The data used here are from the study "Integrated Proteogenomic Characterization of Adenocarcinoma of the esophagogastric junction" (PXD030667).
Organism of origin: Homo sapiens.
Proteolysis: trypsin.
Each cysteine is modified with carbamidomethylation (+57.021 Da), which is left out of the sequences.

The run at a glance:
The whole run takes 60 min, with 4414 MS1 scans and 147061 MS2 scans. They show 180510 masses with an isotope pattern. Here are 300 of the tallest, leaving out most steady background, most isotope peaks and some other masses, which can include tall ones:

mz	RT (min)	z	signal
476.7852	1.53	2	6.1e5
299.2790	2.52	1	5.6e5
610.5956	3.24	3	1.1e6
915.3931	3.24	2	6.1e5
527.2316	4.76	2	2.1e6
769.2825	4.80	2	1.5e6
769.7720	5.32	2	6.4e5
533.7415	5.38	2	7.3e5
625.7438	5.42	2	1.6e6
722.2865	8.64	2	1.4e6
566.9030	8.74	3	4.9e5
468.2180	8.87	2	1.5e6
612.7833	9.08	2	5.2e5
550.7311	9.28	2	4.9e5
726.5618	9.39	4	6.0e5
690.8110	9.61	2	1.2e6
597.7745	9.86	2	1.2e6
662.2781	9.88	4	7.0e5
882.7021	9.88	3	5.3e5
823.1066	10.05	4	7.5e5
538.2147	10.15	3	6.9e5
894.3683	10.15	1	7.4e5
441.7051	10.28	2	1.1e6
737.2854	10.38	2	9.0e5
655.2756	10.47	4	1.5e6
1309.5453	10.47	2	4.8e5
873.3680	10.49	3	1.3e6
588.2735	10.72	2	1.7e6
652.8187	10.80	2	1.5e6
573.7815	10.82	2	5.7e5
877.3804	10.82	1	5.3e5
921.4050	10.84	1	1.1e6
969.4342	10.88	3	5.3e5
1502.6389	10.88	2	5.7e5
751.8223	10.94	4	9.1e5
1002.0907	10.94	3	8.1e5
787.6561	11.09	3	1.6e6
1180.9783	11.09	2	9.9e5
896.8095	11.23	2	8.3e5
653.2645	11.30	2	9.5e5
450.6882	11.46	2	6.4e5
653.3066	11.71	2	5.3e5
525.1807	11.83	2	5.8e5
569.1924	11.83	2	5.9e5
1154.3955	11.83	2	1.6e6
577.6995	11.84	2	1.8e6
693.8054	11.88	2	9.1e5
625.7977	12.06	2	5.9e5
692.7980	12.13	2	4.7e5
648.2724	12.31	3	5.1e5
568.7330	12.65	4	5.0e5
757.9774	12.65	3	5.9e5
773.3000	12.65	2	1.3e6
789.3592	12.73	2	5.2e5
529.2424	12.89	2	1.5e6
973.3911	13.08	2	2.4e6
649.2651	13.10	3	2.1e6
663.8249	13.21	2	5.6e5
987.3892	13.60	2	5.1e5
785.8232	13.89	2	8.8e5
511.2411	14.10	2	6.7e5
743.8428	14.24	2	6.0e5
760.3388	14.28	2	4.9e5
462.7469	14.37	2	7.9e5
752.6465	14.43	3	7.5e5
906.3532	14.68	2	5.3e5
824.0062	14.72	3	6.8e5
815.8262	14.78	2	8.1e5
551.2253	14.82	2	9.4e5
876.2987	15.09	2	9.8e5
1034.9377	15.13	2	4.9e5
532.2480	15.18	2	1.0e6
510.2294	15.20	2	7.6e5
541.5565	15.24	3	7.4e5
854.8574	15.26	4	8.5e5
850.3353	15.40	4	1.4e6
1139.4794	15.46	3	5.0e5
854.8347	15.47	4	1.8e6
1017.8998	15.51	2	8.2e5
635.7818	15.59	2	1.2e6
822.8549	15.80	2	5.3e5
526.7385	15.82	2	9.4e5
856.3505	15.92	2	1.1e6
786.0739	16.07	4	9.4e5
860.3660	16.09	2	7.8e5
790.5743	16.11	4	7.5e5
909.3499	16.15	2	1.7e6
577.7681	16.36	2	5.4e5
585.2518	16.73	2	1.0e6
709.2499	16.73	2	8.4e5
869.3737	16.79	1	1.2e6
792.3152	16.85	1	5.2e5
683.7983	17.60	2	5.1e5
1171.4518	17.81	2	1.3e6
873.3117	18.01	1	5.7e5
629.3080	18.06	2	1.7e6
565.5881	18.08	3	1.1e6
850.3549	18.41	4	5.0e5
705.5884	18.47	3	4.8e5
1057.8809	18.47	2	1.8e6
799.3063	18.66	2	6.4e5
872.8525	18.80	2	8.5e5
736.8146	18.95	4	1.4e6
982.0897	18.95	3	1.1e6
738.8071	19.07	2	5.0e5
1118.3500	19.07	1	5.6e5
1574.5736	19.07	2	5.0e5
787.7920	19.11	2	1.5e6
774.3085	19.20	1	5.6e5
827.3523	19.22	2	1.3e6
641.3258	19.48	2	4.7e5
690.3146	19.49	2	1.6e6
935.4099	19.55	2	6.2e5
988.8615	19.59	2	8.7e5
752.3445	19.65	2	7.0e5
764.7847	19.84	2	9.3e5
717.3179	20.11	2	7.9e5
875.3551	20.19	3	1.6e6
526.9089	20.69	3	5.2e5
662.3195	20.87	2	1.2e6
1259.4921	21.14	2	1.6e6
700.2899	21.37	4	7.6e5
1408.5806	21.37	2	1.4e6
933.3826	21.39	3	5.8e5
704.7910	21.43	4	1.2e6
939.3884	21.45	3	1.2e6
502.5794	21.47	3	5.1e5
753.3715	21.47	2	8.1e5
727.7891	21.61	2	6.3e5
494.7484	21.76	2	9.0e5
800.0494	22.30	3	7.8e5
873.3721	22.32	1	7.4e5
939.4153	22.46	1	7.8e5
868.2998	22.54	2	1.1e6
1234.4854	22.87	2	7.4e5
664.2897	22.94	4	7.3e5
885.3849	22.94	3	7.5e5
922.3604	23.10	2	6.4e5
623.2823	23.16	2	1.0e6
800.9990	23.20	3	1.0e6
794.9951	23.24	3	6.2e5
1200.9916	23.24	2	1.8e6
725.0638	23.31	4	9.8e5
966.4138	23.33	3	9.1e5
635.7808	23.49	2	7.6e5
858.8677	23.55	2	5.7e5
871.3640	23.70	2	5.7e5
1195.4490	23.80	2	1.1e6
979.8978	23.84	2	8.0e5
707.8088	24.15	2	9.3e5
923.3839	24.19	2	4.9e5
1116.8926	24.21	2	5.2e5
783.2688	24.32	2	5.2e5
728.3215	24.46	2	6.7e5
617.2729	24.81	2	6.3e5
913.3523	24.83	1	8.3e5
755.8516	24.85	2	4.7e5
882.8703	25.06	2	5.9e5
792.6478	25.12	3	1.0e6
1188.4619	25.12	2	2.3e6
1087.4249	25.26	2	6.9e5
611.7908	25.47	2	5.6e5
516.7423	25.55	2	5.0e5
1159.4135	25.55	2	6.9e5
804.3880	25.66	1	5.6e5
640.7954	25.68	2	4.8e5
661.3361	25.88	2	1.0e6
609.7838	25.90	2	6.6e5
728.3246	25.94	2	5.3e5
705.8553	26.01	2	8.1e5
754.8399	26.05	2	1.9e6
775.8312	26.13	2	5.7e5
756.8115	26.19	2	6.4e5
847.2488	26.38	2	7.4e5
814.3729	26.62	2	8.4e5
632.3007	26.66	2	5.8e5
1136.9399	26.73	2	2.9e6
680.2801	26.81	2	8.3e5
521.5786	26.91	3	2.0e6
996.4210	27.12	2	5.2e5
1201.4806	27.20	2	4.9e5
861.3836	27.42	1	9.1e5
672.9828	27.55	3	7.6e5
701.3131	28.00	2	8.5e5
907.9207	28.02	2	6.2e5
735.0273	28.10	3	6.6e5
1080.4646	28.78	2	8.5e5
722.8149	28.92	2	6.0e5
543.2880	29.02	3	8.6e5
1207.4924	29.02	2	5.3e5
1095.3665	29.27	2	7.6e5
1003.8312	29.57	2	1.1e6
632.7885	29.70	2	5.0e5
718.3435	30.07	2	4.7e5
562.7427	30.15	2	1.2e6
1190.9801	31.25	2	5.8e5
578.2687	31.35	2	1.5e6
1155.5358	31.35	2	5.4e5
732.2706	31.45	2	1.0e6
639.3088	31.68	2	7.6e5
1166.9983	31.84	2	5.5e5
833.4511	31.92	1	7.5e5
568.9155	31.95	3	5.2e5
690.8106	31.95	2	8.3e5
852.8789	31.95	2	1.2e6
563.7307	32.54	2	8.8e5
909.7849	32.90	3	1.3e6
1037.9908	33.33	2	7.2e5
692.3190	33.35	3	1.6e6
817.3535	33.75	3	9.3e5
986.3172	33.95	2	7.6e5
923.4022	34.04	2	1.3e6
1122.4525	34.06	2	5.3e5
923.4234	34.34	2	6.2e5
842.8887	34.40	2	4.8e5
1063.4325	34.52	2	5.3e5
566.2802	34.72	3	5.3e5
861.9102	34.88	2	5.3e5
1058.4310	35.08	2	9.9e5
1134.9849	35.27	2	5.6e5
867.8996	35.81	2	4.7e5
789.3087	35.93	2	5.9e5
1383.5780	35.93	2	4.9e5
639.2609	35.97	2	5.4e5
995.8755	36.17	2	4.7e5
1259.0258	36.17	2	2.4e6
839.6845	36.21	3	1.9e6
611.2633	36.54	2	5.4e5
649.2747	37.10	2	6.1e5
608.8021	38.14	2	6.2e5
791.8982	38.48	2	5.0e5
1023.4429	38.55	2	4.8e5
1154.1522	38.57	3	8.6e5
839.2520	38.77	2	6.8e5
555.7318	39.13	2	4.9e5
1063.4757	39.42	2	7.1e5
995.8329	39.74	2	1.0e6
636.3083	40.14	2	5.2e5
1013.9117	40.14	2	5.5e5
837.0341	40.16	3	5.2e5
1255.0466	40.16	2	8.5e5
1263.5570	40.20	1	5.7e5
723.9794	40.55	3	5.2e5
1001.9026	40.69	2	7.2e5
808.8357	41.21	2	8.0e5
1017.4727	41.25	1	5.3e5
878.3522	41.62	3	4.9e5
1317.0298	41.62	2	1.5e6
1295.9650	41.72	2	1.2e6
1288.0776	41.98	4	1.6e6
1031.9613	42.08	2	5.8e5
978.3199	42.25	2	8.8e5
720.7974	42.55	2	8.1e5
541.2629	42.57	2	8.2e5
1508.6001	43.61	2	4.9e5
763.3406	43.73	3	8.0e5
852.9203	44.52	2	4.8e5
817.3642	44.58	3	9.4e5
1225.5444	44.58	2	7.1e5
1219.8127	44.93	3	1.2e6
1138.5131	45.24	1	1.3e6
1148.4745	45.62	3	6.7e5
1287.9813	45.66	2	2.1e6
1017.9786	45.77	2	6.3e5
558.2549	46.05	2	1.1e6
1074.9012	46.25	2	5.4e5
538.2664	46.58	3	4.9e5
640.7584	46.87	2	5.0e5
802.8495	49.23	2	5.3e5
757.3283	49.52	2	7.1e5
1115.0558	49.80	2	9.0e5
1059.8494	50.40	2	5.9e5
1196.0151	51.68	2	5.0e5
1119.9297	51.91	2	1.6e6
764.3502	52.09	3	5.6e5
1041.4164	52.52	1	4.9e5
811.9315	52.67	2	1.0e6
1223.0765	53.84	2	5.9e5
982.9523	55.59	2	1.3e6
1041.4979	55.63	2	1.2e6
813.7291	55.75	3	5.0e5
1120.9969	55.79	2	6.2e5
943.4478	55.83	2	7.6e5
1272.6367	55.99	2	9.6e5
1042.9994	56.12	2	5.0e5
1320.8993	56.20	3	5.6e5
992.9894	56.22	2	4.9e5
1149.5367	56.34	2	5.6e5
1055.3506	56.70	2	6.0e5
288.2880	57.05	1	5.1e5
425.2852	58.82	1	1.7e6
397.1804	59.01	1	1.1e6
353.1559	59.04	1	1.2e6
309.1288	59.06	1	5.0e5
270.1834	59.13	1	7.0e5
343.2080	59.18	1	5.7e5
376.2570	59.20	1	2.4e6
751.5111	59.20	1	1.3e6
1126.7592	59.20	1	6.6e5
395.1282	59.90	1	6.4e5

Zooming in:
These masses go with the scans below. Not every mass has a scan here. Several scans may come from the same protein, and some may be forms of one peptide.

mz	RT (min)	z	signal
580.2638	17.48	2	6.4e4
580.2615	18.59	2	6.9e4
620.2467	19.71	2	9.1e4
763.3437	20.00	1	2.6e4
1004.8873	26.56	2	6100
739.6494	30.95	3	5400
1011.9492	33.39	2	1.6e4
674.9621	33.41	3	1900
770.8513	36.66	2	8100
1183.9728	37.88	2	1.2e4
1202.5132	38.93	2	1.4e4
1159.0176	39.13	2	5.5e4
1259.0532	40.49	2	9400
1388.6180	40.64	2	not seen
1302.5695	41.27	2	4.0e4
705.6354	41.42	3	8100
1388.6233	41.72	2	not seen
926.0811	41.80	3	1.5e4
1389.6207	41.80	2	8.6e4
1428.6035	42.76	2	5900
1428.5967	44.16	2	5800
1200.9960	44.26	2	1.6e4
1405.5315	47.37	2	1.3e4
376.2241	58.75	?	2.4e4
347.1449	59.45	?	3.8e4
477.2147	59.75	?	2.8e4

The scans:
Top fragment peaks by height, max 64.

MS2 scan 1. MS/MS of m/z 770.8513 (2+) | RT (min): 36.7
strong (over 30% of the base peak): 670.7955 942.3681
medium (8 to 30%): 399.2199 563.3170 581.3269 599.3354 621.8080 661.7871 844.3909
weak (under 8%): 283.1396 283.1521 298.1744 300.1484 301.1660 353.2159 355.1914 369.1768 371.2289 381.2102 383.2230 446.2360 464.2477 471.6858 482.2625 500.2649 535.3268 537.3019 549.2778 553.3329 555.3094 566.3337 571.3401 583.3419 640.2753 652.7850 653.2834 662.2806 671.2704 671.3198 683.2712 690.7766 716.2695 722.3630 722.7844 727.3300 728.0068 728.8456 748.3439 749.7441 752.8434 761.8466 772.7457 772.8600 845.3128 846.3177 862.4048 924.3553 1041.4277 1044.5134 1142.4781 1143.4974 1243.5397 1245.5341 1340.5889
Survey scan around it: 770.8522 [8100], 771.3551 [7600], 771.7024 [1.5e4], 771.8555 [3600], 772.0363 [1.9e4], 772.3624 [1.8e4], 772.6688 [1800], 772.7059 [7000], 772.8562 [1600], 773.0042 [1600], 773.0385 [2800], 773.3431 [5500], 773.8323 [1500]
Peptide matches:
1) SLPTTVPES(+79.97)PNYR, 99%
Marked peaks: [(298.1744, "b3"), (371.2289, "a4"), (381.2102, "b4-H2O"), (399.2199, "b4"), (471.6858, "y7^2+"), (482.2625, "b5-H2O"), (500.2649, "b5"), (549.2778, "y4"), (571.3401, "a6"), (581.3269, "b6-H2O"), (599.3354, "b6"), (621.8080, "y11-H3PO4^2+"), (661.7871, "y11-H2O^2+"), (662.2806, "y11-NH3^2+"), (670.7955, "y11^2+"), (716.2695, "y5"), (727.3300, "y12^2+"), (761.8466, "parent-H2O^2+"), (844.3909, "y7-H3PO4"), (845.3128, "y6"), (846.3177, "y6 isotope"), (924.3553, "y7-H2O"), (942.3681, "y7"), (1041.4277, "y8"), (1044.5134, "y9-H3PO4"), (1142.4781, "y9"), (1243.5397, "y10"), (1340.5889, "y11")]

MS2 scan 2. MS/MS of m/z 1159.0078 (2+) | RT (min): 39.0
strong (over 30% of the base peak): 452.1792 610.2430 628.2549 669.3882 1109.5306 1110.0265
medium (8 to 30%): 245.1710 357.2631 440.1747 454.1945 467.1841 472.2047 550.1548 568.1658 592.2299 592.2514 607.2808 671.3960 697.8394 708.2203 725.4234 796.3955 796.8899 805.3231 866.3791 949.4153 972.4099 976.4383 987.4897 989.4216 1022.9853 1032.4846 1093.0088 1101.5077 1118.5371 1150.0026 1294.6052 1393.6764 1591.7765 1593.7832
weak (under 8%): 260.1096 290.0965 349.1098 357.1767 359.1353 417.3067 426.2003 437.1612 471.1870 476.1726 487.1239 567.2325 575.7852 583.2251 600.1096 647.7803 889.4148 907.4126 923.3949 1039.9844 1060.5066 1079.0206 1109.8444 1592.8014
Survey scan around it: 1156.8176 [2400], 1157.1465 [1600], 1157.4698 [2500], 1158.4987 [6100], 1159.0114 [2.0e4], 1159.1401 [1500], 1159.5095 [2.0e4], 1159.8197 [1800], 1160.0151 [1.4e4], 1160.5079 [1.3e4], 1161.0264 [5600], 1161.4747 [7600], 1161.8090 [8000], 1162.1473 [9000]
Peptide matches:
1) S(+79.97)SPSEGTPTVGSYGCTPQSLPK, 35%
2) SSPS(+79.97)EGTPTVGSYGCTPQSLPK, 30%
3) SS(+79.97)PSEGTPTVGSYGCTPQSLPK, 20%
Marked peaks (first sequence): [(357.1767, "internal GTPT"), (359.1353, "internal CTP"), (472.2047, "internal PSEGT"), (550.1548, "b5-H2O"), (568.1658, "b5"), (628.2549, "b7-H3PO4"), (669.3882, "y6"), (708.2203, "b7-H2O"), (796.3955, "y15^2+"), (796.8899, "y15^2+ isotope"), (987.4897, "y9"), (1022.9853, "y20-H2O^2+"), (1110.0265, "parent-H3PO4^2+"), (1150.0026, "parent-H2O^2+"), (1294.6052, "y12"), (1393.6764, "y13"), (1591.7765, "y15")]

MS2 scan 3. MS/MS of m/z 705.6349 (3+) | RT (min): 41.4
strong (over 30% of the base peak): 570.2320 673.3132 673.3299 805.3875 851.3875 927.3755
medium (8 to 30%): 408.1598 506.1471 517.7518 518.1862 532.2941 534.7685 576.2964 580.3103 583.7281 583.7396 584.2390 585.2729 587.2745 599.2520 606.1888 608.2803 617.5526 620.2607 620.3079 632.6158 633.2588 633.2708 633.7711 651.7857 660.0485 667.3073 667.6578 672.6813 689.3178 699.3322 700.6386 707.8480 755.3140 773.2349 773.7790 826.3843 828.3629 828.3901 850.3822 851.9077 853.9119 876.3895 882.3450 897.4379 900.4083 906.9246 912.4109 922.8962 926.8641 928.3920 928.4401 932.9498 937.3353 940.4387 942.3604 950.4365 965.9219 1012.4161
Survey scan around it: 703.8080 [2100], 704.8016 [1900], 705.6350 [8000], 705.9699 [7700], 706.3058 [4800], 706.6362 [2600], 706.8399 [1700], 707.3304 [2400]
Peptide matches:
1) HS(+79.97)SNPPLESHVGWVMDSR, 60%
2) HSS(+79.97)NPPLESHVGWVMDSR, 30%
Marked peaks (first sequence): [(408.1598, "b4-H3PO4"), (506.1471, "b4"), (583.7396, "b10^2+"), (584.2390, "b10^2+ isotope"), (587.2745, "y10^2+"), (633.2708, "b11^2+"), (651.7857, "y11^2+"), (699.3322, "y12-H2O^2+"), (805.3875, "y14^2+"), (850.3822, "y7"), (853.9119, "y15-NH3^2+"), (927.3755, "b16^2+"), (940.4387, "y17-H3PO4^2+"), (942.3604, "b8")]

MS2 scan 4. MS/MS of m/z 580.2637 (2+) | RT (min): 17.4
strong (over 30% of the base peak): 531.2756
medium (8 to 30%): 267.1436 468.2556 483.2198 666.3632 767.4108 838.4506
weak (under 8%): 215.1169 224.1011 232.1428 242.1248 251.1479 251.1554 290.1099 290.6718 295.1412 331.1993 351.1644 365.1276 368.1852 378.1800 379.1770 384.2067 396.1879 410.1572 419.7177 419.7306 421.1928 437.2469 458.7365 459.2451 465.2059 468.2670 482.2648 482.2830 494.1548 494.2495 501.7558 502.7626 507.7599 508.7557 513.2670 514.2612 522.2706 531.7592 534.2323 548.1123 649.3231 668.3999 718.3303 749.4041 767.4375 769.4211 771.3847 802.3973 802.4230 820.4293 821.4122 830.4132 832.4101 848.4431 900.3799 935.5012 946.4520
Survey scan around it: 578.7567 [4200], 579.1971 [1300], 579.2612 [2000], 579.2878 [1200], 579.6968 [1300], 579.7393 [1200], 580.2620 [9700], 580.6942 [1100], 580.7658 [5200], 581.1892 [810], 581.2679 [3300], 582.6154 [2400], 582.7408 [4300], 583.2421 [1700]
Peptide matches:
1) GS(+79.97)PATSPHLGR, 99%
Marked peaks: [(215.1169, "y2-NH3"), (224.1011, "b3-H3PO4"), (232.1428, "y2"), (251.1479, "internal HL"), (295.1412, "b4-H3PO4"), (384.2067, "y7^2+"), (396.1879, "b5-H3PO4"), (419.7306, "y8^2+"), (459.2451, "y9-H2O^2+"), (468.2556, "y9^2+"), (482.2830, "y4"), (483.2198, "b6-H3PO4"), (494.1548, "b5"), (502.7626, "y10-H3PO4^2+"), (531.2756, "parent-H3PO4^2+"), (666.3632, "y6"), (749.4041, "y7-H2O"), (767.4108, "y7"), (820.4293, "y8-H2O"), (821.4122, "y8-NH3"), (830.4132, "b9-H3PO4"), (838.4506, "y8"), (935.5012, "y9")]

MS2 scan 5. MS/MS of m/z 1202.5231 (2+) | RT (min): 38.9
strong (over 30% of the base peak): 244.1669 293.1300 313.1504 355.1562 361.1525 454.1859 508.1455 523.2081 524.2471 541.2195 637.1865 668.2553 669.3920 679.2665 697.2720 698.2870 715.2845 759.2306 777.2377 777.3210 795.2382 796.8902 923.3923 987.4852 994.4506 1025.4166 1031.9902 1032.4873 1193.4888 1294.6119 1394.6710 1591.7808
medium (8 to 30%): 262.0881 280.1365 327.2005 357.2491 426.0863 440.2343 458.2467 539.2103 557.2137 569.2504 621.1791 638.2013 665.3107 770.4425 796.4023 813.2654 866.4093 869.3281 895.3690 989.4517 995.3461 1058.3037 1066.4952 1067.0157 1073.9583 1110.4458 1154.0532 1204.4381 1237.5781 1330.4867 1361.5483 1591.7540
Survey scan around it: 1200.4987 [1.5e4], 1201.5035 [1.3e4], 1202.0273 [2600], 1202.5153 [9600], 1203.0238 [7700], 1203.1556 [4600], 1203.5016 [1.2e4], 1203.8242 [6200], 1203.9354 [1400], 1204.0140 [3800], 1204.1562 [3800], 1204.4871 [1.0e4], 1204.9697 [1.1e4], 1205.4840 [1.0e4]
Peptide matches:
1) SSS(+79.97)PSEGTPTVGSYGCTPQSLPK, 70%
2) S(+79.97)SSPSEGTPTVGSYGCTPQSLPK, 15%
3) SS(+79.97)SPSEGTPTVGSYGCTPQSLPK, 5%
Marked peaks (first sequence): [(244.1669, "y2"), (313.1504, "internal PQS"), (357.2491, "y3"), (508.1455, "b5-H2O"), (557.2137, "b6-H3PO4"), (637.1865, "b6-H2O"), (669.3920, "y6"), (715.2845, "b8-H3PO4"), (770.4425, "y7"), (796.4023, "y15^2+"), (813.2654, "b8"), (987.4852, "y9"), (1031.9902, "y20^2+"), (1032.4873, "y20^2+ isotope"), (1066.4952, "y21-H3PO4^2+"), (1110.4458, "b11"), (1237.5781, "y11"), (1294.6119, "y12"), (1591.7808, "y15")]

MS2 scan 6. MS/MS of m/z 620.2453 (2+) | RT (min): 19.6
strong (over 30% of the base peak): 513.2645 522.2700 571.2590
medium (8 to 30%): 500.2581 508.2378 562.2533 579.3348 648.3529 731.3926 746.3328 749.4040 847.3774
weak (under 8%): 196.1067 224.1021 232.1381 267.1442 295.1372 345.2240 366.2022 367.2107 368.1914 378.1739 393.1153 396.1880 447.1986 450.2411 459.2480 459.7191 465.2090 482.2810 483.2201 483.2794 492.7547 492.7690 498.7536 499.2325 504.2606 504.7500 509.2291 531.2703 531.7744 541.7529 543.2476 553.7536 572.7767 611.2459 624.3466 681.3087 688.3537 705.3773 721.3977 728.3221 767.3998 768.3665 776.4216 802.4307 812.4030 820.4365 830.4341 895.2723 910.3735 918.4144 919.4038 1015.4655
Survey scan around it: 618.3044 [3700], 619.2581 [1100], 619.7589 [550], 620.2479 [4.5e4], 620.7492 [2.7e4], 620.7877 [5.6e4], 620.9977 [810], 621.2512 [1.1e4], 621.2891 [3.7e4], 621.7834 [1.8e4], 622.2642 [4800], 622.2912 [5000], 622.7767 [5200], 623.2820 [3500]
Relative to scan 4, this peptide measures about 79.96 Da heavier. The peaks in common include scan 4's y2 and y4. Moved by the same mass, divided by the ion's charge: scan 4's y6 to 746.3328, y7 to 847.3774, y8 to 918.4144, y9 to 1015.4655, y9^2+ to 508.2378.
Peptide matches:
1) GS(+79.97)PATS(+79.97)PHLGR, 99%
Marked peaks: [(224.1021, "b3-H3PO4"), (232.1381, "y2"), (295.1372, "b4-H3PO4"), (345.2240, "y3"), (393.1153, "b4"), (396.1880, "b5-H3PO4"), (459.2480, "y9-H3PO4^2+"), (482.2810, "y4"), (499.2325, "y9-H2O^2+"), (508.2378, "y9^2+"), (571.2590, "parent-H3PO4^2+"), (579.3348, "y5"), (611.2459, "parent-H2O^2+"), (648.3529, "y6-H3PO4"), (728.3221, "y6-H2O"), (746.3328, "y6"), (749.4040, "y7-H3PO4"), (820.4365, "y8-H3PO4"), (847.3774, "y7"), (895.2723, "b8"), (910.3735, "b9-H3PO4"), (918.4144, "y8"), (1015.4655, "y9")]

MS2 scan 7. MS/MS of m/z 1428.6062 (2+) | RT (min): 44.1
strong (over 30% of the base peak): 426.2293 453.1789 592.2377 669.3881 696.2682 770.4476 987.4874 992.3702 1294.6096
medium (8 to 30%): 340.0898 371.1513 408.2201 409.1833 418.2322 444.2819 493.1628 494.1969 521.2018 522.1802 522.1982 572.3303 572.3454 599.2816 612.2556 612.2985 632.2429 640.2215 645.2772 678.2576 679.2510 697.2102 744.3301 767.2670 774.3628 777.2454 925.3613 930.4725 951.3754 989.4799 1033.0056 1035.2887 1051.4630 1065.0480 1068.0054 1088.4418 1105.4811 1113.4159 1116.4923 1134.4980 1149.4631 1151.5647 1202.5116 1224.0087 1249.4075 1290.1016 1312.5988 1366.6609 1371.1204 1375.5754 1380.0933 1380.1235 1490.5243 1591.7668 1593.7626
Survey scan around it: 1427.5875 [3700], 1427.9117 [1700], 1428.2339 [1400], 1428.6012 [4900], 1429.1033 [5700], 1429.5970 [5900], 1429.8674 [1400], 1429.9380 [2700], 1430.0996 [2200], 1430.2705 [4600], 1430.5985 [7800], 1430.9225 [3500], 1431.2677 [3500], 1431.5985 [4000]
Peptide matches:
1) T(+79.97)ASISSS(+79.97)PSEGTPTVGSYGCTPQSLPK, 25%
2) TAS(+79.97)ISSS(+79.97)PSEGTPTVGSYGCTPQSLPK, 15%
3) T(+79.97)ASIS(+79.97)SSPSEGTPTVGSYGCTPQSLPK, 10%
4) T(+79.97)ASISS(+79.97)SPSEGTPTVGSYGCTPQSLPK, 5%
Marked peaks (first sequence): [(340.0898, "b3"), (444.2819, "y4"), (453.1789, "b4"), (522.1982, "b5-H2O"), (572.3454, "y5"), (669.3881, "y6"), (696.2682, "b7-H3PO4"), (770.4476, "y7"), (930.4725, "y8"), (987.4874, "y9"), (1202.5116, "y23^2+"), (1294.6096, "y12"), (1591.7668, "y15")]

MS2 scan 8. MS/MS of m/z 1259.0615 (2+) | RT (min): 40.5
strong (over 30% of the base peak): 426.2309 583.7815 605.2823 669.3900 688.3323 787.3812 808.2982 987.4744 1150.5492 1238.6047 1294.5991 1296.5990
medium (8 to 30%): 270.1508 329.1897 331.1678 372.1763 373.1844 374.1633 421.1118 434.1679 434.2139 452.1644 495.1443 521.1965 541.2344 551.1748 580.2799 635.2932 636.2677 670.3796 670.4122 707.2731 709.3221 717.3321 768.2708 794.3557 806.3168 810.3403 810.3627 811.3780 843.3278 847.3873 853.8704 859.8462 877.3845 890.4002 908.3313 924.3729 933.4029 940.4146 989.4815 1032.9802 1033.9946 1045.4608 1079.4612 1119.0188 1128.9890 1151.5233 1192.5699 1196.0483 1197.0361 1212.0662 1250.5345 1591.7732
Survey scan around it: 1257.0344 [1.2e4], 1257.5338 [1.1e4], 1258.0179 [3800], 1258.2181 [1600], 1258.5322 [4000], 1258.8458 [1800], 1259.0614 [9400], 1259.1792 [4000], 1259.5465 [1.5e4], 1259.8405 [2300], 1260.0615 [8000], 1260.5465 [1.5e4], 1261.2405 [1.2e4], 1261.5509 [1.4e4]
Peptide matches:
1) ISSS(+79.97)PSEGTPTVGSYGCTPQSLPK, 45%
2) ISS(+79.97)SPSEGTPTVGSYGCTPQSLPK, 10%
3) ISSSPSEGT(+79.97)PTVGSYGCTPQSLPK, 10%
4) ISSSPS(+79.97)EGTPTVGSYGCTPQSLPK, 5%
Marked peaks (first sequence): [(426.2309, "internal PQSL"), (669.3900, "y6"), (688.3323, "y13-H2O^2+"), (768.2708, "b7"), (787.3812, "y15-H2O^2+"), (908.3313, "b9-H2O"), (987.4744, "y9"), (1150.5492, "y10"), (1250.5345, "parent-NH3^2+"), (1294.5991, "y12"), (1591.7732, "y15")]

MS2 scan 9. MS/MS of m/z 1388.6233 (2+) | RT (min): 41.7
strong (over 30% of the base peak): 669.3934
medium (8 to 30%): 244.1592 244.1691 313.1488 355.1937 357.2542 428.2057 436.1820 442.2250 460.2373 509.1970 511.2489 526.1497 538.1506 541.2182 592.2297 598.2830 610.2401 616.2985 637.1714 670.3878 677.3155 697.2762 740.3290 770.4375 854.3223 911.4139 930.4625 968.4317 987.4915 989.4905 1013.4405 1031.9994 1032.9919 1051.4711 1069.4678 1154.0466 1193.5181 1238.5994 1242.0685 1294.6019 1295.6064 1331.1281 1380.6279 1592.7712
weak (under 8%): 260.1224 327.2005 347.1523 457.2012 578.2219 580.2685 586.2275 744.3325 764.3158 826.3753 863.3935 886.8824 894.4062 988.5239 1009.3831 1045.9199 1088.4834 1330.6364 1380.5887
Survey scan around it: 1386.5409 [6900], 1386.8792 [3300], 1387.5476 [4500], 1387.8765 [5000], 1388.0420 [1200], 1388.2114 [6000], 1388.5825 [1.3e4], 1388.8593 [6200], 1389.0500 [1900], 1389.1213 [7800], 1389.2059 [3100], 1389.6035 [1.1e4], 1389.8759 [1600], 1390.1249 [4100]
Peptide matches:
1) TASISSS(+79.97)PSEGTPTVGSYGCTPQSLPK, 65%
2) TASISS(+79.97)SPSEGTPTVGSYGCTPQSLPK, 10%
3) TASISSSPSEGT(+79.97)PTVGSYGCTPQSLPK, 5%
Marked peaks (first sequence): [(244.1691, "y2"), (260.1224, "b3"), (313.1488, "internal PQS"), (355.1937, "b4-H2O"), (357.2542, "y3"), (442.2250, "b5-H2O"), (460.2373, "b5"), (616.2985, "b7-H3PO4"), (669.3934, "y6"), (770.4375, "y7"), (930.4625, "y8"), (987.4915, "y9"), (1009.3831, "b10-H2O"), (1031.9994, "y20^2+"), (1193.5181, "y23-H2O^2+"), (1294.6019, "y12"), (1295.6064, "y12 isotope")]

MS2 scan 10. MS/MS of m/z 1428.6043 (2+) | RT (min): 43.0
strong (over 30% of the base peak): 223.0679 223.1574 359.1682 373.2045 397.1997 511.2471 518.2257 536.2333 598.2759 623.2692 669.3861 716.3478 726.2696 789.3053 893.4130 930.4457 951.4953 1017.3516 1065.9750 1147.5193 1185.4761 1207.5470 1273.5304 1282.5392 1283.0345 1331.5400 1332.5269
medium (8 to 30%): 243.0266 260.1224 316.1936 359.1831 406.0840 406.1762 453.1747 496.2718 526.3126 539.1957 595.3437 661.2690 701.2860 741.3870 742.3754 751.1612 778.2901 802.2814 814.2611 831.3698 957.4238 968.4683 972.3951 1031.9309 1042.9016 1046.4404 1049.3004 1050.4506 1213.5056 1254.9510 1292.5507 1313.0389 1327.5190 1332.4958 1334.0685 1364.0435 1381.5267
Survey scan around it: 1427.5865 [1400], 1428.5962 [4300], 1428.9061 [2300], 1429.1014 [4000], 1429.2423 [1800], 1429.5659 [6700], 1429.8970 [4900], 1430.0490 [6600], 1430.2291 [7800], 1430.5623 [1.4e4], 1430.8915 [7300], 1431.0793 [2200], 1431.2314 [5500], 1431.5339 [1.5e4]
Peptide matches:
1) TASISSSPSEGT(+79.97)PTVGSYGCT(+79.97)PQSLPK, 10%
2) TASISSSPSEGTPTVGS(+79.97)YGCT(+79.97)PQSLPK, 10%
3) TASISSS(+79.97)PSEGTPTVGSYGCT(+79.97)PQSLPK, 5%
4) TASISSSPSEGT(+79.97)PTVGS(+79.97)YGCTPQSLPK, 5%
Marked peaks (first sequence): [(260.1224, "b3"), (373.2045, "b4"), (669.3861, "y6"), (1185.4761, "b12"), (1213.5056, "y10-NH3"), (1282.5392, "b13"), (1334.0685, "y25-NH3^2+")]

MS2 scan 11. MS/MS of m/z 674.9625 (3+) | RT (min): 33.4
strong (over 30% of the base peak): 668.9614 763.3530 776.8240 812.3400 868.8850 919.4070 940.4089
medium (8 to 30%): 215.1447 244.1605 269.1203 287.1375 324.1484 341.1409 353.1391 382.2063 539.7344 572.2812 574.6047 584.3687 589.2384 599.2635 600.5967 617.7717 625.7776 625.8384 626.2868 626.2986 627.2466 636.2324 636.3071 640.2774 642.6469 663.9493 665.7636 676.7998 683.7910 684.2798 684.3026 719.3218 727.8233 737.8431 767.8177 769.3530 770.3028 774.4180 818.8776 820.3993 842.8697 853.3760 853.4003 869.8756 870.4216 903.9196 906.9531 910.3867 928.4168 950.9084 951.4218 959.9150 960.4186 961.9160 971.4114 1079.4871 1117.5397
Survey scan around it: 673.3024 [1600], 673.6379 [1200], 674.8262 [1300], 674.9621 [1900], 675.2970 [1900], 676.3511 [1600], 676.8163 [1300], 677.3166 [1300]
Peptide matches:
1) NATLAWDSSHSSIQNS(+79.97)PK, 90%
Marked peaks: [(269.1203, "b3-H2O"), (287.1375, "b3"), (382.2063, "b4-H2O"), (636.2324, "y5-NH3"), (668.9614, "parent-H2O^3+"), (683.7910, "y12^2+"), (727.8233, "y13-H3PO4^2+"), (763.3530, "y14-H3PO4^2+"), (767.8177, "y13-H2O^2+"), (776.8240, "y13^2+"), (812.3400, "y14^2+"), (853.3760, "y7"), (868.8850, "y15^2+"), (870.4216, "y16-H3PO4^2+"), (910.3867, "y16-H2O^2+"), (919.4070, "y16^2+"), (928.4168, "b9-H2O"), (940.4089, "y8")]

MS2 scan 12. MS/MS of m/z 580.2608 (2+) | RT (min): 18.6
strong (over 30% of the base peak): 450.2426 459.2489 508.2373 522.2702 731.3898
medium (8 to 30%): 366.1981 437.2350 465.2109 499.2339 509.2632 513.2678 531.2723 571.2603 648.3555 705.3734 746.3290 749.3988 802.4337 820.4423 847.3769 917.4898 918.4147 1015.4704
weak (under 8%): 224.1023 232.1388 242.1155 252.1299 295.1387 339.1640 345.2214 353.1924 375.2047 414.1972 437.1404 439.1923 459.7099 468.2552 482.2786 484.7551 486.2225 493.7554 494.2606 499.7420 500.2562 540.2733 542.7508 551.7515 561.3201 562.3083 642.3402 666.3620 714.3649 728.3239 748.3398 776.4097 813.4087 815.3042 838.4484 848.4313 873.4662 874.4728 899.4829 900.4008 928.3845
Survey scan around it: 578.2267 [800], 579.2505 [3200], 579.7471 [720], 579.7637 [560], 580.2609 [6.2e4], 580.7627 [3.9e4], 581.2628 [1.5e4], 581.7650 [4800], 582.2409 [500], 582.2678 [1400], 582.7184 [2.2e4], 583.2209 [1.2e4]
Against scan 6, this peptide measures about 79.97 Da lighter. The peaks in common include scan 6's y2, y3, y4, y6, y7, y8, y9 and y9^2+. Moved by the same mass: that scan's b8 to 815.3042.
Peptide matches:
1) GSPATS(+79.97)PHLGR, 99%
Marked peaks: [(224.1023, "b3-H2O"), (232.1388, "y2"), (242.1155, "b3"), (295.1387, "b4-H2O"), (345.2214, "y3"), (375.2047, "y7-H3PO4^2+"), (414.1972, "b5"), (437.1404, "internal PATS(+79.97)"), (459.2489, "y9-H3PO4^2+"), (459.7099, "y8^2+"), (482.2786, "y4"), (499.2339, "y9-H2O^2+"), (508.2373, "y9^2+"), (531.2723, "parent-H3PO4^2+"), (542.7508, "y10-H2O^2+"), (551.7515, "y10^2+"), (562.3083, "y5-NH3"), (571.2603, "parent-H2O^2+"), (648.3555, "y6-H3PO4"), (728.3239, "y6-H2O"), (746.3290, "y6"), (749.3988, "y7-H3PO4"), (815.3042, "b8"), (820.4423, "y8-H3PO4"), (847.3769, "y7"), (900.4008, "y8-H2O"), (917.4898, "y9-H3PO4"), (918.4147, "y8"), (928.3845, "b9"), (1015.4704, "y9")]

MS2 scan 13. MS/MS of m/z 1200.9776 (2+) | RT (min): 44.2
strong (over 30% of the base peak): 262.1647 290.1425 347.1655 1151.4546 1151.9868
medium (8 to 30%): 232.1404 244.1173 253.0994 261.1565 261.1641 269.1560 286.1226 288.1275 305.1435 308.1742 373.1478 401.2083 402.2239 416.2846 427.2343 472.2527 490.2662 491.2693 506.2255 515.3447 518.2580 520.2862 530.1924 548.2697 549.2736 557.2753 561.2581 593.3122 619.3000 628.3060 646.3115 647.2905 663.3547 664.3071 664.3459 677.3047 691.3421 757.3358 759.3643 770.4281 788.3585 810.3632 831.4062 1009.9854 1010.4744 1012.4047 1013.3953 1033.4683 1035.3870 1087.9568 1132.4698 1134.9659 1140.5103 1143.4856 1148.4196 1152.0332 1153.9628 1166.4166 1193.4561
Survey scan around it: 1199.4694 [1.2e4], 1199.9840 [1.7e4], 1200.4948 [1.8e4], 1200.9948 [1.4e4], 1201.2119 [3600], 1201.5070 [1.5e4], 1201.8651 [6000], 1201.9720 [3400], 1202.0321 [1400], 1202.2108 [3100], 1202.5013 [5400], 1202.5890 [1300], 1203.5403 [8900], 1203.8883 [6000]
Peptide matches:
1) KNTFTAWS(+79.97)DEESDYEIDDR, 70%
2) KNTFT(+79.97)AWSDEESDYEIDDR, 10%
3) KNTFTAWSDEES(+79.97)DYEIDDR, 5%
4) KNT(+79.97)FTAWSDEESDYEIDDR, 5%
Marked peaks (first sequence): [(290.1425, "y2"), (491.2693, "b4"), (518.2580, "y4"), (646.3115, "b6-NH3"), (647.2905, "y5"), (663.3547, "b6"), (810.3632, "y6"), (831.4062, "b7-H2O"), (1012.4047, "y8"), (1033.4683, "b9-H3PO4"), (1087.9568, "y18-H3PO4^2+"), (1151.9868, "parent-H3PO4^2+")]

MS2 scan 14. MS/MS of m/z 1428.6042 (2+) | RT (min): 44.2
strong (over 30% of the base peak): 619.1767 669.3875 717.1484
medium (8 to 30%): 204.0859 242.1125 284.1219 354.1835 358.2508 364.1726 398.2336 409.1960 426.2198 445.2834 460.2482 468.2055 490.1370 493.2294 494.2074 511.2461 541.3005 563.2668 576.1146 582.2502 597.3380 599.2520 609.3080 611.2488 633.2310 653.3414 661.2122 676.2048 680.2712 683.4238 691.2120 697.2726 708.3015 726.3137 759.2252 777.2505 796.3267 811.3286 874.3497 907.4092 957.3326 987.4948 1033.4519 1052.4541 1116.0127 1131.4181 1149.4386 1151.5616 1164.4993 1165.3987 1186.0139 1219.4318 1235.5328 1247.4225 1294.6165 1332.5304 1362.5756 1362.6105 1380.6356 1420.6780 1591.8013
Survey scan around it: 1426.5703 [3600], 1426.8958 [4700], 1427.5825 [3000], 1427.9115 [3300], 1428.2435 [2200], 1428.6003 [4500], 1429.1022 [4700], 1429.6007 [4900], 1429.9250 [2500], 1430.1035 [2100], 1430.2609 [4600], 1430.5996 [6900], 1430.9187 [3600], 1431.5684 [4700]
Peptide matches:
1) TASISSS(+79.97)PSEGT(+79.97)PTVGSYGCTPQSLPK, 10%
2) TASISS(+79.97)S(+79.97)PSEGTPTVGSYGCTPQSLPK, 10%
3) TASISSS(+79.97)PS(+79.97)EGTPTVGSYGCTPQSLPK, 5%
Marked peaks (first sequence): [(242.1125, "b3-H2O"), (460.2482, "b5"), (669.3875, "y6"), (811.3286, "b8"), (987.4948, "y9"), (1247.4225, "b12-H2O"), (1294.6165, "y12"), (1591.8013, "y15")]

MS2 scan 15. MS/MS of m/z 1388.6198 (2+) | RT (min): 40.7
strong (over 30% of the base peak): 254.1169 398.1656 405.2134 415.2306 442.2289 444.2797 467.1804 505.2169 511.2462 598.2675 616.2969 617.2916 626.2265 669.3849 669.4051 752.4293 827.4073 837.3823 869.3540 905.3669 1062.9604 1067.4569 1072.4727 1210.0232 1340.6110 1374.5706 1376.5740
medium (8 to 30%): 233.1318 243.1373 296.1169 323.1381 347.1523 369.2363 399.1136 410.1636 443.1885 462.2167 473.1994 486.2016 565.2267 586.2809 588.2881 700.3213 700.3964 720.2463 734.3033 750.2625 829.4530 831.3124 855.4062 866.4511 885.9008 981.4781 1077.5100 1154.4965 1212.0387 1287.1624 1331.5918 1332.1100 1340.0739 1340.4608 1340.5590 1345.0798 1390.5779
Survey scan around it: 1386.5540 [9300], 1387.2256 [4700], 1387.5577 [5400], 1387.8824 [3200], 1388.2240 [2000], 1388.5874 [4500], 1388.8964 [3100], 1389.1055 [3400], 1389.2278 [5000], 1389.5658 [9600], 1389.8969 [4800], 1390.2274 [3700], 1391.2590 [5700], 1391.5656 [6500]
Peptide matches:
1) TASISSSPSEGTPTVGSYGCT(+79.97)PQSLPK, 60%
Marked peaks: [(442.2289, "b5-H2O"), (444.2797, "y4"), (616.2969, "b7-H2O"), (669.3849, "y6"), (752.4293, "y7-H3PO4"), (1062.9604, "y20-H2O^2+"), (1067.4569, "y9"), (1374.5706, "y12")]

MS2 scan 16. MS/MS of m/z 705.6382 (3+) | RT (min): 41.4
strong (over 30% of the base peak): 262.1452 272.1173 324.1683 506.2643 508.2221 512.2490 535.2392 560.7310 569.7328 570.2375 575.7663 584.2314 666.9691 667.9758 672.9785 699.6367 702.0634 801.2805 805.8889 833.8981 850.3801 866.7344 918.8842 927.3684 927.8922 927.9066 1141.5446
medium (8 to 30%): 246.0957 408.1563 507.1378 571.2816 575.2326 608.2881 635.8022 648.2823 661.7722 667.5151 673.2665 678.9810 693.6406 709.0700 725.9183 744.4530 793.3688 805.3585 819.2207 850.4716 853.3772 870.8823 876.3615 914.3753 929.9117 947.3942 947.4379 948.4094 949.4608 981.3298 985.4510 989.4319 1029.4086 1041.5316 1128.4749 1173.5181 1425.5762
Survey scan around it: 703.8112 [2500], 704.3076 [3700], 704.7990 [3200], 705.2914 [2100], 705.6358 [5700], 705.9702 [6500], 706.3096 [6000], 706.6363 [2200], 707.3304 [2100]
Peptide matches:
1) HS(+79.97)SNPPLESHVGWVMDSR, 40%
2) HSS(+79.97)NPPLESHVGWVMDSR, 40%
3) HSSNPPLES(+79.97)HVGWVMDSR, 5%
Marked peaks (first sequence): [(324.1683, "internal SHV"), (508.2221, "y4"), (672.9785, "parent-H3PO4^3+"), (699.6367, "parent-H2O^3+"), (793.3688, "y6"), (918.8842, "b16-NH3^2+"), (949.4608, "y8"), (989.4319, "y17^2+"), (1029.4086, "b9")]

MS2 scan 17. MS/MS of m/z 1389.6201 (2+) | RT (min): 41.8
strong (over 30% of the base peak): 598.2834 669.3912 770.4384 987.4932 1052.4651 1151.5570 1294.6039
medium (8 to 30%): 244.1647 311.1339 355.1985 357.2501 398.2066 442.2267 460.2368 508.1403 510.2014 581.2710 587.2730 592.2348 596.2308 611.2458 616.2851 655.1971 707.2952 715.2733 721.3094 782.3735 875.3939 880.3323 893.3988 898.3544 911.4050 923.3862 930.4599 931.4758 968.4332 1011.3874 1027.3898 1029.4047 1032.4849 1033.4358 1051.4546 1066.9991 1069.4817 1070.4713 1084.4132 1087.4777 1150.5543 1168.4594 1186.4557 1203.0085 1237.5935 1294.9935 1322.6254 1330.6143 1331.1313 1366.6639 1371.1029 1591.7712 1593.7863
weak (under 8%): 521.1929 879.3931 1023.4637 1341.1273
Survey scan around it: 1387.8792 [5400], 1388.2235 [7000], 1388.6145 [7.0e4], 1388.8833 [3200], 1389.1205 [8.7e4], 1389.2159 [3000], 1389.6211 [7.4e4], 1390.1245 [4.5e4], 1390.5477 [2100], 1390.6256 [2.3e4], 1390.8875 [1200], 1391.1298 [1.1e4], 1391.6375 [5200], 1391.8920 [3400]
Peptide matches:
1) TASISSS(+79.97)PSEGTPTVGSYGCTPQSLPK picked at isotope +2, 65%
2) TASISSSPS(+79.97)EGTPTVGSYGCTPQSLPK picked at isotope +2, 15%
3) TASISS(+79.97)SPSEGTPTVGSYGCTPQSLPK picked at isotope +2, 10%
Marked peaks (first sequence): [(244.1647, "y2"), (355.1985, "b4-H2O"), (357.2501, "y3"), (442.2267, "b5-H2O"), (460.2368, "b5"), (616.2851, "b7-H3PO4"), (669.3912, "y6"), (770.4384, "y7"), (880.3323, "b9-H2O"), (898.3544, "b9"), (930.4599, "y8"), (987.4932, "y9"), (1023.4637, "y20-NH3^2+"), (1027.3898, "b10"), (1084.4132, "b11"), (1087.4777, "b12-H3PO4"), (1150.5543, "y10"), (1151.5570, "y10 isotope"), (1237.5935, "y11"), (1294.6039, "y12"), (1591.7712, "y15")]

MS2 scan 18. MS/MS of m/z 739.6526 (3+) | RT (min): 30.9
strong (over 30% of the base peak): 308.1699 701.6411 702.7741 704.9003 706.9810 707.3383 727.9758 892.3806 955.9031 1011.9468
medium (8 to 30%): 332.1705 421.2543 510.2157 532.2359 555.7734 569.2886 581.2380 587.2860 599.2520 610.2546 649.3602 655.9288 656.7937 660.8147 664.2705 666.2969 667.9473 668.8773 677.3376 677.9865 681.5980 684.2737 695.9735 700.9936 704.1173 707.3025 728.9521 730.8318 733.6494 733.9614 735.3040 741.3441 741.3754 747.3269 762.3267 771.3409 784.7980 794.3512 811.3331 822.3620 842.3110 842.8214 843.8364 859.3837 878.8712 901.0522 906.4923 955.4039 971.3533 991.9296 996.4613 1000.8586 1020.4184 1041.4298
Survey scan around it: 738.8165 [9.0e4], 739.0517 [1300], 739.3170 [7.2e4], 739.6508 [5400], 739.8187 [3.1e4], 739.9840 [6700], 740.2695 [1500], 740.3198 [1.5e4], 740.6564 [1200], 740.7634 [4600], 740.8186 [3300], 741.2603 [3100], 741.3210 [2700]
Peptide matches:
1) GHLLLDSDERPS(+79.97)PEEEEGK, 65%
2) GHLLLDS(+79.97)DERPSPEEEEGK, 25%
Marked peaks (first sequence): [(308.1699, "b3"), (421.2543, "b4"), (610.2546, "y10-H2O^2+"), (649.3602, "b6"), (733.6494, "parent-H2O^3+"), (784.7980, "y13^2+"), (842.3110, "y14^2+"), (955.4039, "y16^2+"), (1011.9468, "y17^2+")]

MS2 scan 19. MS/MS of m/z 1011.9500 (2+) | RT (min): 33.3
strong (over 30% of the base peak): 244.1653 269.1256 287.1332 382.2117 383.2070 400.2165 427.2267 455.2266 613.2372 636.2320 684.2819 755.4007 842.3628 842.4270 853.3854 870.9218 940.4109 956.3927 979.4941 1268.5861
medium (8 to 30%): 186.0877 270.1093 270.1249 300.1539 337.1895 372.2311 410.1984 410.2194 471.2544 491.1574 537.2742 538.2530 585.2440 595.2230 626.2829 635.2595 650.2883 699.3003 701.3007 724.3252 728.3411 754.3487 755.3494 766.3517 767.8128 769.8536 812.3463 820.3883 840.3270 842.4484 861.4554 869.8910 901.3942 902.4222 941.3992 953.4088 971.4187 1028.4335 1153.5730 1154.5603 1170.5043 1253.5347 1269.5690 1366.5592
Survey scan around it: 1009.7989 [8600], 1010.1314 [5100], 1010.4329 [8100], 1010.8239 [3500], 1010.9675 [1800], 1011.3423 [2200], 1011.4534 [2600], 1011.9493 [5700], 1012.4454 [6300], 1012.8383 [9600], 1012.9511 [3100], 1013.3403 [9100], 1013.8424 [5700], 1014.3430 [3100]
The same neutral mass as scan 11, in a different charge state and at about the same time. Recurring here: scan 11's b3, y7, y8 and y14^2+.
Peptide matches:
1) NATLAWDSSHSSIQNS(+79.97)PK, 99%
Marked peaks: [(186.0877, "b2"), (244.1653, "y2"), (269.1256, "b3-H2O"), (270.1093, "b3-NH3"), (287.1332, "b3"), (382.2117, "b4-H2O"), (400.2165, "b4"), (427.2267, "y4-H3PO4"), (471.2544, "b5"), (626.2829, "y11^2+"), (635.2595, "y5-H2O"), (636.2320, "y5-NH3"), (754.3487, "b7-H2O"), (755.3494, "b7-NH3"), (755.4007, "y7-H3PO4"), (766.3517, "y6"), (767.8128, "y13-H2O^2+"), (812.3463, "y14^2+"), (842.3628, "b8-NH3"), (842.4270, "y8-H3PO4"), (853.3854, "y7"), (940.4109, "y8"), (979.4941, "y9-H3PO4"), (1153.5730, "y11-H3PO4"), (1170.5043, "b11"), (1268.5861, "y12-H3PO4"), (1366.5592, "y12")]

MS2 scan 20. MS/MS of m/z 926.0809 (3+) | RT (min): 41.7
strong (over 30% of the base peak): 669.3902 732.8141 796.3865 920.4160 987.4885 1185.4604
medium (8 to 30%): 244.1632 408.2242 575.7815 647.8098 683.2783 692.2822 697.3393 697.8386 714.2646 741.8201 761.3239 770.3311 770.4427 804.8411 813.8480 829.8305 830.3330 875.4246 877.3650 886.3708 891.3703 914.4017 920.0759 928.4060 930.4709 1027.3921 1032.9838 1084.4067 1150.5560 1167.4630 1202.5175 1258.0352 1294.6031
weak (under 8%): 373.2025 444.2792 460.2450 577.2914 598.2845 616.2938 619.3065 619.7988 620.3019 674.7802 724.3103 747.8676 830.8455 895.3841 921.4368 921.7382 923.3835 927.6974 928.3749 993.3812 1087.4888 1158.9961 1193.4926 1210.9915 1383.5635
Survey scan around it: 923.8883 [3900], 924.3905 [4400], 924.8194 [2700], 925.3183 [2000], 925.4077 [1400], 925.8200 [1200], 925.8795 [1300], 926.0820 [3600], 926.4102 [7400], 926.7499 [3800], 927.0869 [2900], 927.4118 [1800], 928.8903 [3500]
Peptide matches:
1) TASISSS(+79.97)PSEGTPTVGSYGCTPQSLPK, 70%
2) TASISS(+79.97)SPSEGTPTVGSYGCTPQSLPK, 20%
3) TASIS(+79.97)SSPSEGTPTVGSYGCTPQSLPK, 5%
Marked peaks (first sequence): [(244.1632, "y2"), (373.2025, "b4"), (444.2792, "y4"), (460.2450, "b5"), (575.7815, "y10^2+"), (616.2938, "b7-H3PO4"), (619.3065, "y11^2+"), (647.8098, "y12^2+"), (669.3902, "y6"), (697.3393, "y13^2+"), (697.8386, "y13^2+ isotope"), (714.2646, "b7"), (747.8676, "y14^2+"), (770.4427, "y7"), (796.3865, "y15^2+"), (875.4246, "y17^2+"), (920.0759, "parent-H2O^3+"), (920.4160, "parent-NH3^3+"), (930.4709, "y8"), (987.4885, "y9"), (1027.3921, "b10"), (1084.4067, "b11"), (1087.4888, "b12-H3PO4"), (1150.5560, "y10"), (1158.9961, "y22^2+"), (1167.4630, "b12-H2O"), (1185.4604, "b12"), (1202.5175, "y23^2+"), (1294.6031, "y12"), (1383.5635, "b14")]

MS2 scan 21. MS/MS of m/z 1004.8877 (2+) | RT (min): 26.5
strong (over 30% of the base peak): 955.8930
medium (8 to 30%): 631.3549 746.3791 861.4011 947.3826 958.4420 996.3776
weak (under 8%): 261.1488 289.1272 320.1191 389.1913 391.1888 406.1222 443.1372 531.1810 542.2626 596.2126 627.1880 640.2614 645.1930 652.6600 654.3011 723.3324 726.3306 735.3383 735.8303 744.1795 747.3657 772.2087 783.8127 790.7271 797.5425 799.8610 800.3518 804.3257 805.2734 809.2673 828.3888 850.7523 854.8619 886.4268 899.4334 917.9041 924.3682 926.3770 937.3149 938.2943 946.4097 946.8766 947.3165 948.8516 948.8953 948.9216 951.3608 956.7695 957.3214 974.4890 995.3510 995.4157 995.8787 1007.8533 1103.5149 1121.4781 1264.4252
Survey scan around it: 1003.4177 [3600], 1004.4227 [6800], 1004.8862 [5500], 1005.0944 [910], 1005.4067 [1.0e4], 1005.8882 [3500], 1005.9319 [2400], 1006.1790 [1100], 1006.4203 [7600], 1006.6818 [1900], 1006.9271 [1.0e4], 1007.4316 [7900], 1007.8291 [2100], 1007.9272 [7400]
Peptide matches:
1) SDEES(+79.97)DYEIDDRDVNK, 45%
2) S(+79.97)DEESDYEIDDRDVNK, 45%
Marked peaks (first sequence): [(443.1372, "b4-H2O"), (631.3549, "y5"), (645.1930, "b6-H3PO4"), (746.3791, "y6"), (854.8619, "y14-H3PO4^2+"), (861.4011, "y7"), (937.3149, "b8-H3PO4"), (955.8930, "parent-H3PO4^2+"), (974.4890, "y8"), (995.8787, "parent-H2O^2+"), (996.3776, "parent-NH3^2+"), (1103.5149, "y9")]

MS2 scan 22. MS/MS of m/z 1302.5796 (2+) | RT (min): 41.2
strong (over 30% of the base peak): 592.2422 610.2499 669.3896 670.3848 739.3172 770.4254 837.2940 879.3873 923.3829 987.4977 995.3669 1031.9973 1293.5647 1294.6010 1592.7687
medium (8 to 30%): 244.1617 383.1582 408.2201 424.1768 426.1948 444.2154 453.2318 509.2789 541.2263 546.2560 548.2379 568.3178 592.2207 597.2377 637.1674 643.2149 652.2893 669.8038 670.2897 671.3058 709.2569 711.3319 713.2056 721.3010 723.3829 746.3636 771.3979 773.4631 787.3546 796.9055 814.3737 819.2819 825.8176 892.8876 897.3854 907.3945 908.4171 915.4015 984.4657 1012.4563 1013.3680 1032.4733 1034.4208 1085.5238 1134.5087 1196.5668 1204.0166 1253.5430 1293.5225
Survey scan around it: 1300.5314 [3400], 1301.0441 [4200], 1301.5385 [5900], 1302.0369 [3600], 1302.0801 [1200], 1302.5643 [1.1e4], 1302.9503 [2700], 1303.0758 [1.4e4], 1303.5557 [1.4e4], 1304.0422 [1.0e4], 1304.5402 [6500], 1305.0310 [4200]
Peptide matches:
1) S(+79.97)ISSSPSEGTPTVGSYGCTPQSLPK, 55%
2) SISSS(+79.97)PSEGTPTVGSYGCTPQSLPK, 15%
3) SISS(+79.97)SPSEGTPTVGSYGCTPQSLPK, 5%
Marked peaks (first sequence): [(244.1617, "y2"), (444.2154, "b5-H3PO4"), (669.3896, "y6"), (770.4254, "y7"), (814.3737, "b9-H3PO4"), (837.2940, "b8-H2O"), (915.4015, "b10-H3PO4"), (987.4977, "y9"), (995.3669, "b10-H2O"), (1012.4563, "b11-H3PO4"), (1013.3680, "b10"), (1031.9973, "y20^2+"), (1293.5647, "parent-H2O^2+"), (1294.6010, "y12")]

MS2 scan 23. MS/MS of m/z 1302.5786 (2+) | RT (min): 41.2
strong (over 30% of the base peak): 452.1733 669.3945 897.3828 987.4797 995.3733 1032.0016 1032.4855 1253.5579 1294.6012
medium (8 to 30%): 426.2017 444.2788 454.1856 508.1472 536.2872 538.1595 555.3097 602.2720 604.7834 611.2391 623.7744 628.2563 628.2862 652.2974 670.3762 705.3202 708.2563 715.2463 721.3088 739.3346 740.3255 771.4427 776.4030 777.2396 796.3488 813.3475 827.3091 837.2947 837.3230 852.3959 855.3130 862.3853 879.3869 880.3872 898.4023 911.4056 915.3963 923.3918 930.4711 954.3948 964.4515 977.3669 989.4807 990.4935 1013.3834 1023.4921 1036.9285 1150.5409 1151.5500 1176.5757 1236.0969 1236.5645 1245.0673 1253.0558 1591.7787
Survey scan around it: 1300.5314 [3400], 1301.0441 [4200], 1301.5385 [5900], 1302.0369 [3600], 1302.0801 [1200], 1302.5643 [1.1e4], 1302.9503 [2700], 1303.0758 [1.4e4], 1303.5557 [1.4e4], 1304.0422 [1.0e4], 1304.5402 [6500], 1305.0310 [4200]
Peptide matches:
1) SISSS(+79.97)PSEGTPTVGSYGCTPQSLPK, 40%
2) SISS(+79.97)SPSEGTPTVGSYGCTPQSLPK, 20%
3) S(+79.97)ISSSPSEGTPTVGSYGCTPQSLPK, 15%
4) SIS(+79.97)SSPSEGTPTVGSYGCTPQSLPK, 10%
Marked peaks (first sequence): [(444.2788, "y4"), (555.3097, "y5-NH3"), (628.2862, "b7-H3PO4"), (669.3945, "y6"), (708.2563, "b7-H2O"), (837.2947, "b8-H2O"), (855.3130, "b8"), (915.3963, "b10-H3PO4"), (930.4711, "y8"), (987.4797, "y9"), (995.3733, "b10-H2O"), (1013.3834, "b10"), (1023.4921, "y20-NH3^2+"), (1032.0016, "y20^2+"), (1150.5409, "y10"), (1151.5500, "y10 isotope"), (1294.6012, "y12"), (1591.7787, "y15")]

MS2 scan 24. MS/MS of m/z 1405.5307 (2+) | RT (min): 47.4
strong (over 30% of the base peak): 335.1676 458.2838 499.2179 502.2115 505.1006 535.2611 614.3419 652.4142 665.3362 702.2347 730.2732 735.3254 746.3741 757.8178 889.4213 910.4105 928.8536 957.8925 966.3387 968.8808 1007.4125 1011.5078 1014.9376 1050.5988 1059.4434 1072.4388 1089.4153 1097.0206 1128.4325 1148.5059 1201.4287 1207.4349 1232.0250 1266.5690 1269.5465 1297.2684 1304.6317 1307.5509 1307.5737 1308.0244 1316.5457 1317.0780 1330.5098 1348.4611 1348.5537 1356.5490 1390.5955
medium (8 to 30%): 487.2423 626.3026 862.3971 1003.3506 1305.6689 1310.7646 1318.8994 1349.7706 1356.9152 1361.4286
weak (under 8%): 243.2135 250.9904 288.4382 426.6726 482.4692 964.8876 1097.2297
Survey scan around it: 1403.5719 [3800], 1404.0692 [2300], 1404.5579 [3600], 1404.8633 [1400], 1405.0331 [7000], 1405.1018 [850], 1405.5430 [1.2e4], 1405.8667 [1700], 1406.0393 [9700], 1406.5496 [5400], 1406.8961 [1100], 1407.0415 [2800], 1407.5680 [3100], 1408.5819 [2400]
Peptide matches: no confident match

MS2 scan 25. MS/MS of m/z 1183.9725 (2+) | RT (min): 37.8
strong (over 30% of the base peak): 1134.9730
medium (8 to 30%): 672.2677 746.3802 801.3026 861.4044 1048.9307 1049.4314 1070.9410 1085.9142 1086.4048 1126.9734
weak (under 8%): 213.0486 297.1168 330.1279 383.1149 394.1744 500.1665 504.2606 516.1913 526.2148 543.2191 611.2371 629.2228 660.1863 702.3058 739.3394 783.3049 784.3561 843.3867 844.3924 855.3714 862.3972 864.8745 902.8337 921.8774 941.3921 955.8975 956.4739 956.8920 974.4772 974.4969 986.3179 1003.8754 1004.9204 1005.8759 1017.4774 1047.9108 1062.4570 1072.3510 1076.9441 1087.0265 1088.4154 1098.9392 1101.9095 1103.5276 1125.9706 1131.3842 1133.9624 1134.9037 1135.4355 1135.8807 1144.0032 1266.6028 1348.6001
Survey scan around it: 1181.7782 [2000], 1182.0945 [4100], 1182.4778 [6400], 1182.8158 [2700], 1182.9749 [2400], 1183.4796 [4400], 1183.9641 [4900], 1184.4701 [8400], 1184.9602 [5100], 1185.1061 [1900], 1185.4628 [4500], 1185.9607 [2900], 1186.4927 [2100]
Peptide matches:
1) TAWS(+79.97)DEESDYEIDDRDVNK, 55%
2) TAWSDEES(+79.97)DYEIDDRDVNK, 45%
Marked peaks (first sequence): [(543.2191, "b5-H3PO4"), (672.2677, "b6-H3PO4"), (746.3802, "y6"), (801.3026, "b7-H3PO4"), (843.3867, "y7-H2O"), (844.3924, "y7-NH3"), (855.3714, "y14-NH3^2+"), (861.4044, "y7"), (955.8975, "y16-H3PO4^2+"), (956.4739, "y8-H2O"), (974.4969, "y8"), (986.3179, "b8"), (1004.9204, "b17-H3PO4^2+"), (1048.9307, "y17-H3PO4^2+"), (1049.4314, "y17-H3PO4^2+ isotope"), (1101.9095, "b18-H2O^2+"), (1103.5276, "y9"), (1134.9730, "parent-H3PO4^2+"), (1266.6028, "y10")]

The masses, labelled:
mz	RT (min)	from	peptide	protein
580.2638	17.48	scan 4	GS(+79.97)PATSPHLGR	RIN1
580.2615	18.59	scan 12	GSPATS(+79.97)PHLGR	RIN1
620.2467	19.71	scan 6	GS(+79.97)PATS(+79.97)PHLGR	RIN1
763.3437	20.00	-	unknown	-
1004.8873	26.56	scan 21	SDEES(+79.97)DYEIDDRDVNK (site uncertain)	LARP1
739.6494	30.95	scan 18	GHLLLDSDERPS(+79.97)PEEEEGK (site uncertain)	ABCC5
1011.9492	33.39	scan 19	NATLAWDSSHSSIQNS(+79.97)PK	ABCC5
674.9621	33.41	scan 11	NATLAWDSSHSSIQNS(+79.97)PK	ABCC5
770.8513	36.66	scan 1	SLPTTVPES(+79.97)PNYR	LARP1
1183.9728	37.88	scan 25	TAWS(+79.97)DEESDYEIDDRDVNK (site uncertain)	LARP1
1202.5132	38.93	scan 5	SSS(+79.97)PSEGTPTVGSYGCTPQSLPK (site uncertain)	LARP1
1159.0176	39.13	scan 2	S(+79.97)SPSEGTPTVGSYGCTPQSLPK (site uncertain)	LARP1
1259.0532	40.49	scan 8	ISSS(+79.97)PSEGTPTVGSYGCTPQSLPK (only a guess)	LARP1, if the peptide is right
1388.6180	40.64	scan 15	TASISSSPSEGTPTVGSYGCT(+79.97)PQSLPK (uncertain)	LARP1, if the peptide is right
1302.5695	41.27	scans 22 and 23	S(+79.97)ISSSPSEGTPTVGSYGCTPQSLPK (uncertain)	LARP1, if the peptide is right
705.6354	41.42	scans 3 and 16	HS(+79.97)SNPPLESHVGWVMDSR (site uncertain)	LARP1
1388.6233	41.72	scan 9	TASISSS(+79.97)PSEGTPTVGSYGCTPQSLPK (uncertain)	LARP1, if the peptide is right
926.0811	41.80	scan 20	TASISSS(+79.97)PSEGTPTVGSYGCTPQSLPK (site uncertain)	LARP1
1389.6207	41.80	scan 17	TASISSS(+79.97)PSEGTPTVGSYGCTPQSLPK picked at isotope +2 (site uncertain)	LARP1
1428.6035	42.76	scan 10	TASISSSPSEGT(+79.97)PTVGSYGCT(+79.97)PQSLPK (only a guess)	LARP1, if the peptide is right
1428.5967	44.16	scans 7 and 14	T(+79.97)ASISSS(+79.97)PSEGTPTVGSYGCTPQSLPK (only a guess)	LARP1, if the peptide is right
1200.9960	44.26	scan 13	KNTFTAWS(+79.97)DEESDYEIDDR (site uncertain)	LARP1
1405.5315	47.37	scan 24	unknown	-
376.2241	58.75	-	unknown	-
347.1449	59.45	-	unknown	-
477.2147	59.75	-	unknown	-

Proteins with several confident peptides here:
- Scans 1, 2, 3, 5, 13, 16, 17, 20, 21, 23 and 25: 9 peptides of La-related protein 1 (LARP1, Q6PKG0). These scans cover residues 620-642, 766-778, 822-839 and 845-871 of its 1096 residues. Scans 7, 8, 9, 10, 14, 15 and 22 may belong here too.
- Scans 11, 18 and 19: 2 peptides of ATP-binding cassette sub-family C member 5 (ABCC5, O15440). These scans cover residues 494-511 and 547-565 of its 1437 residues.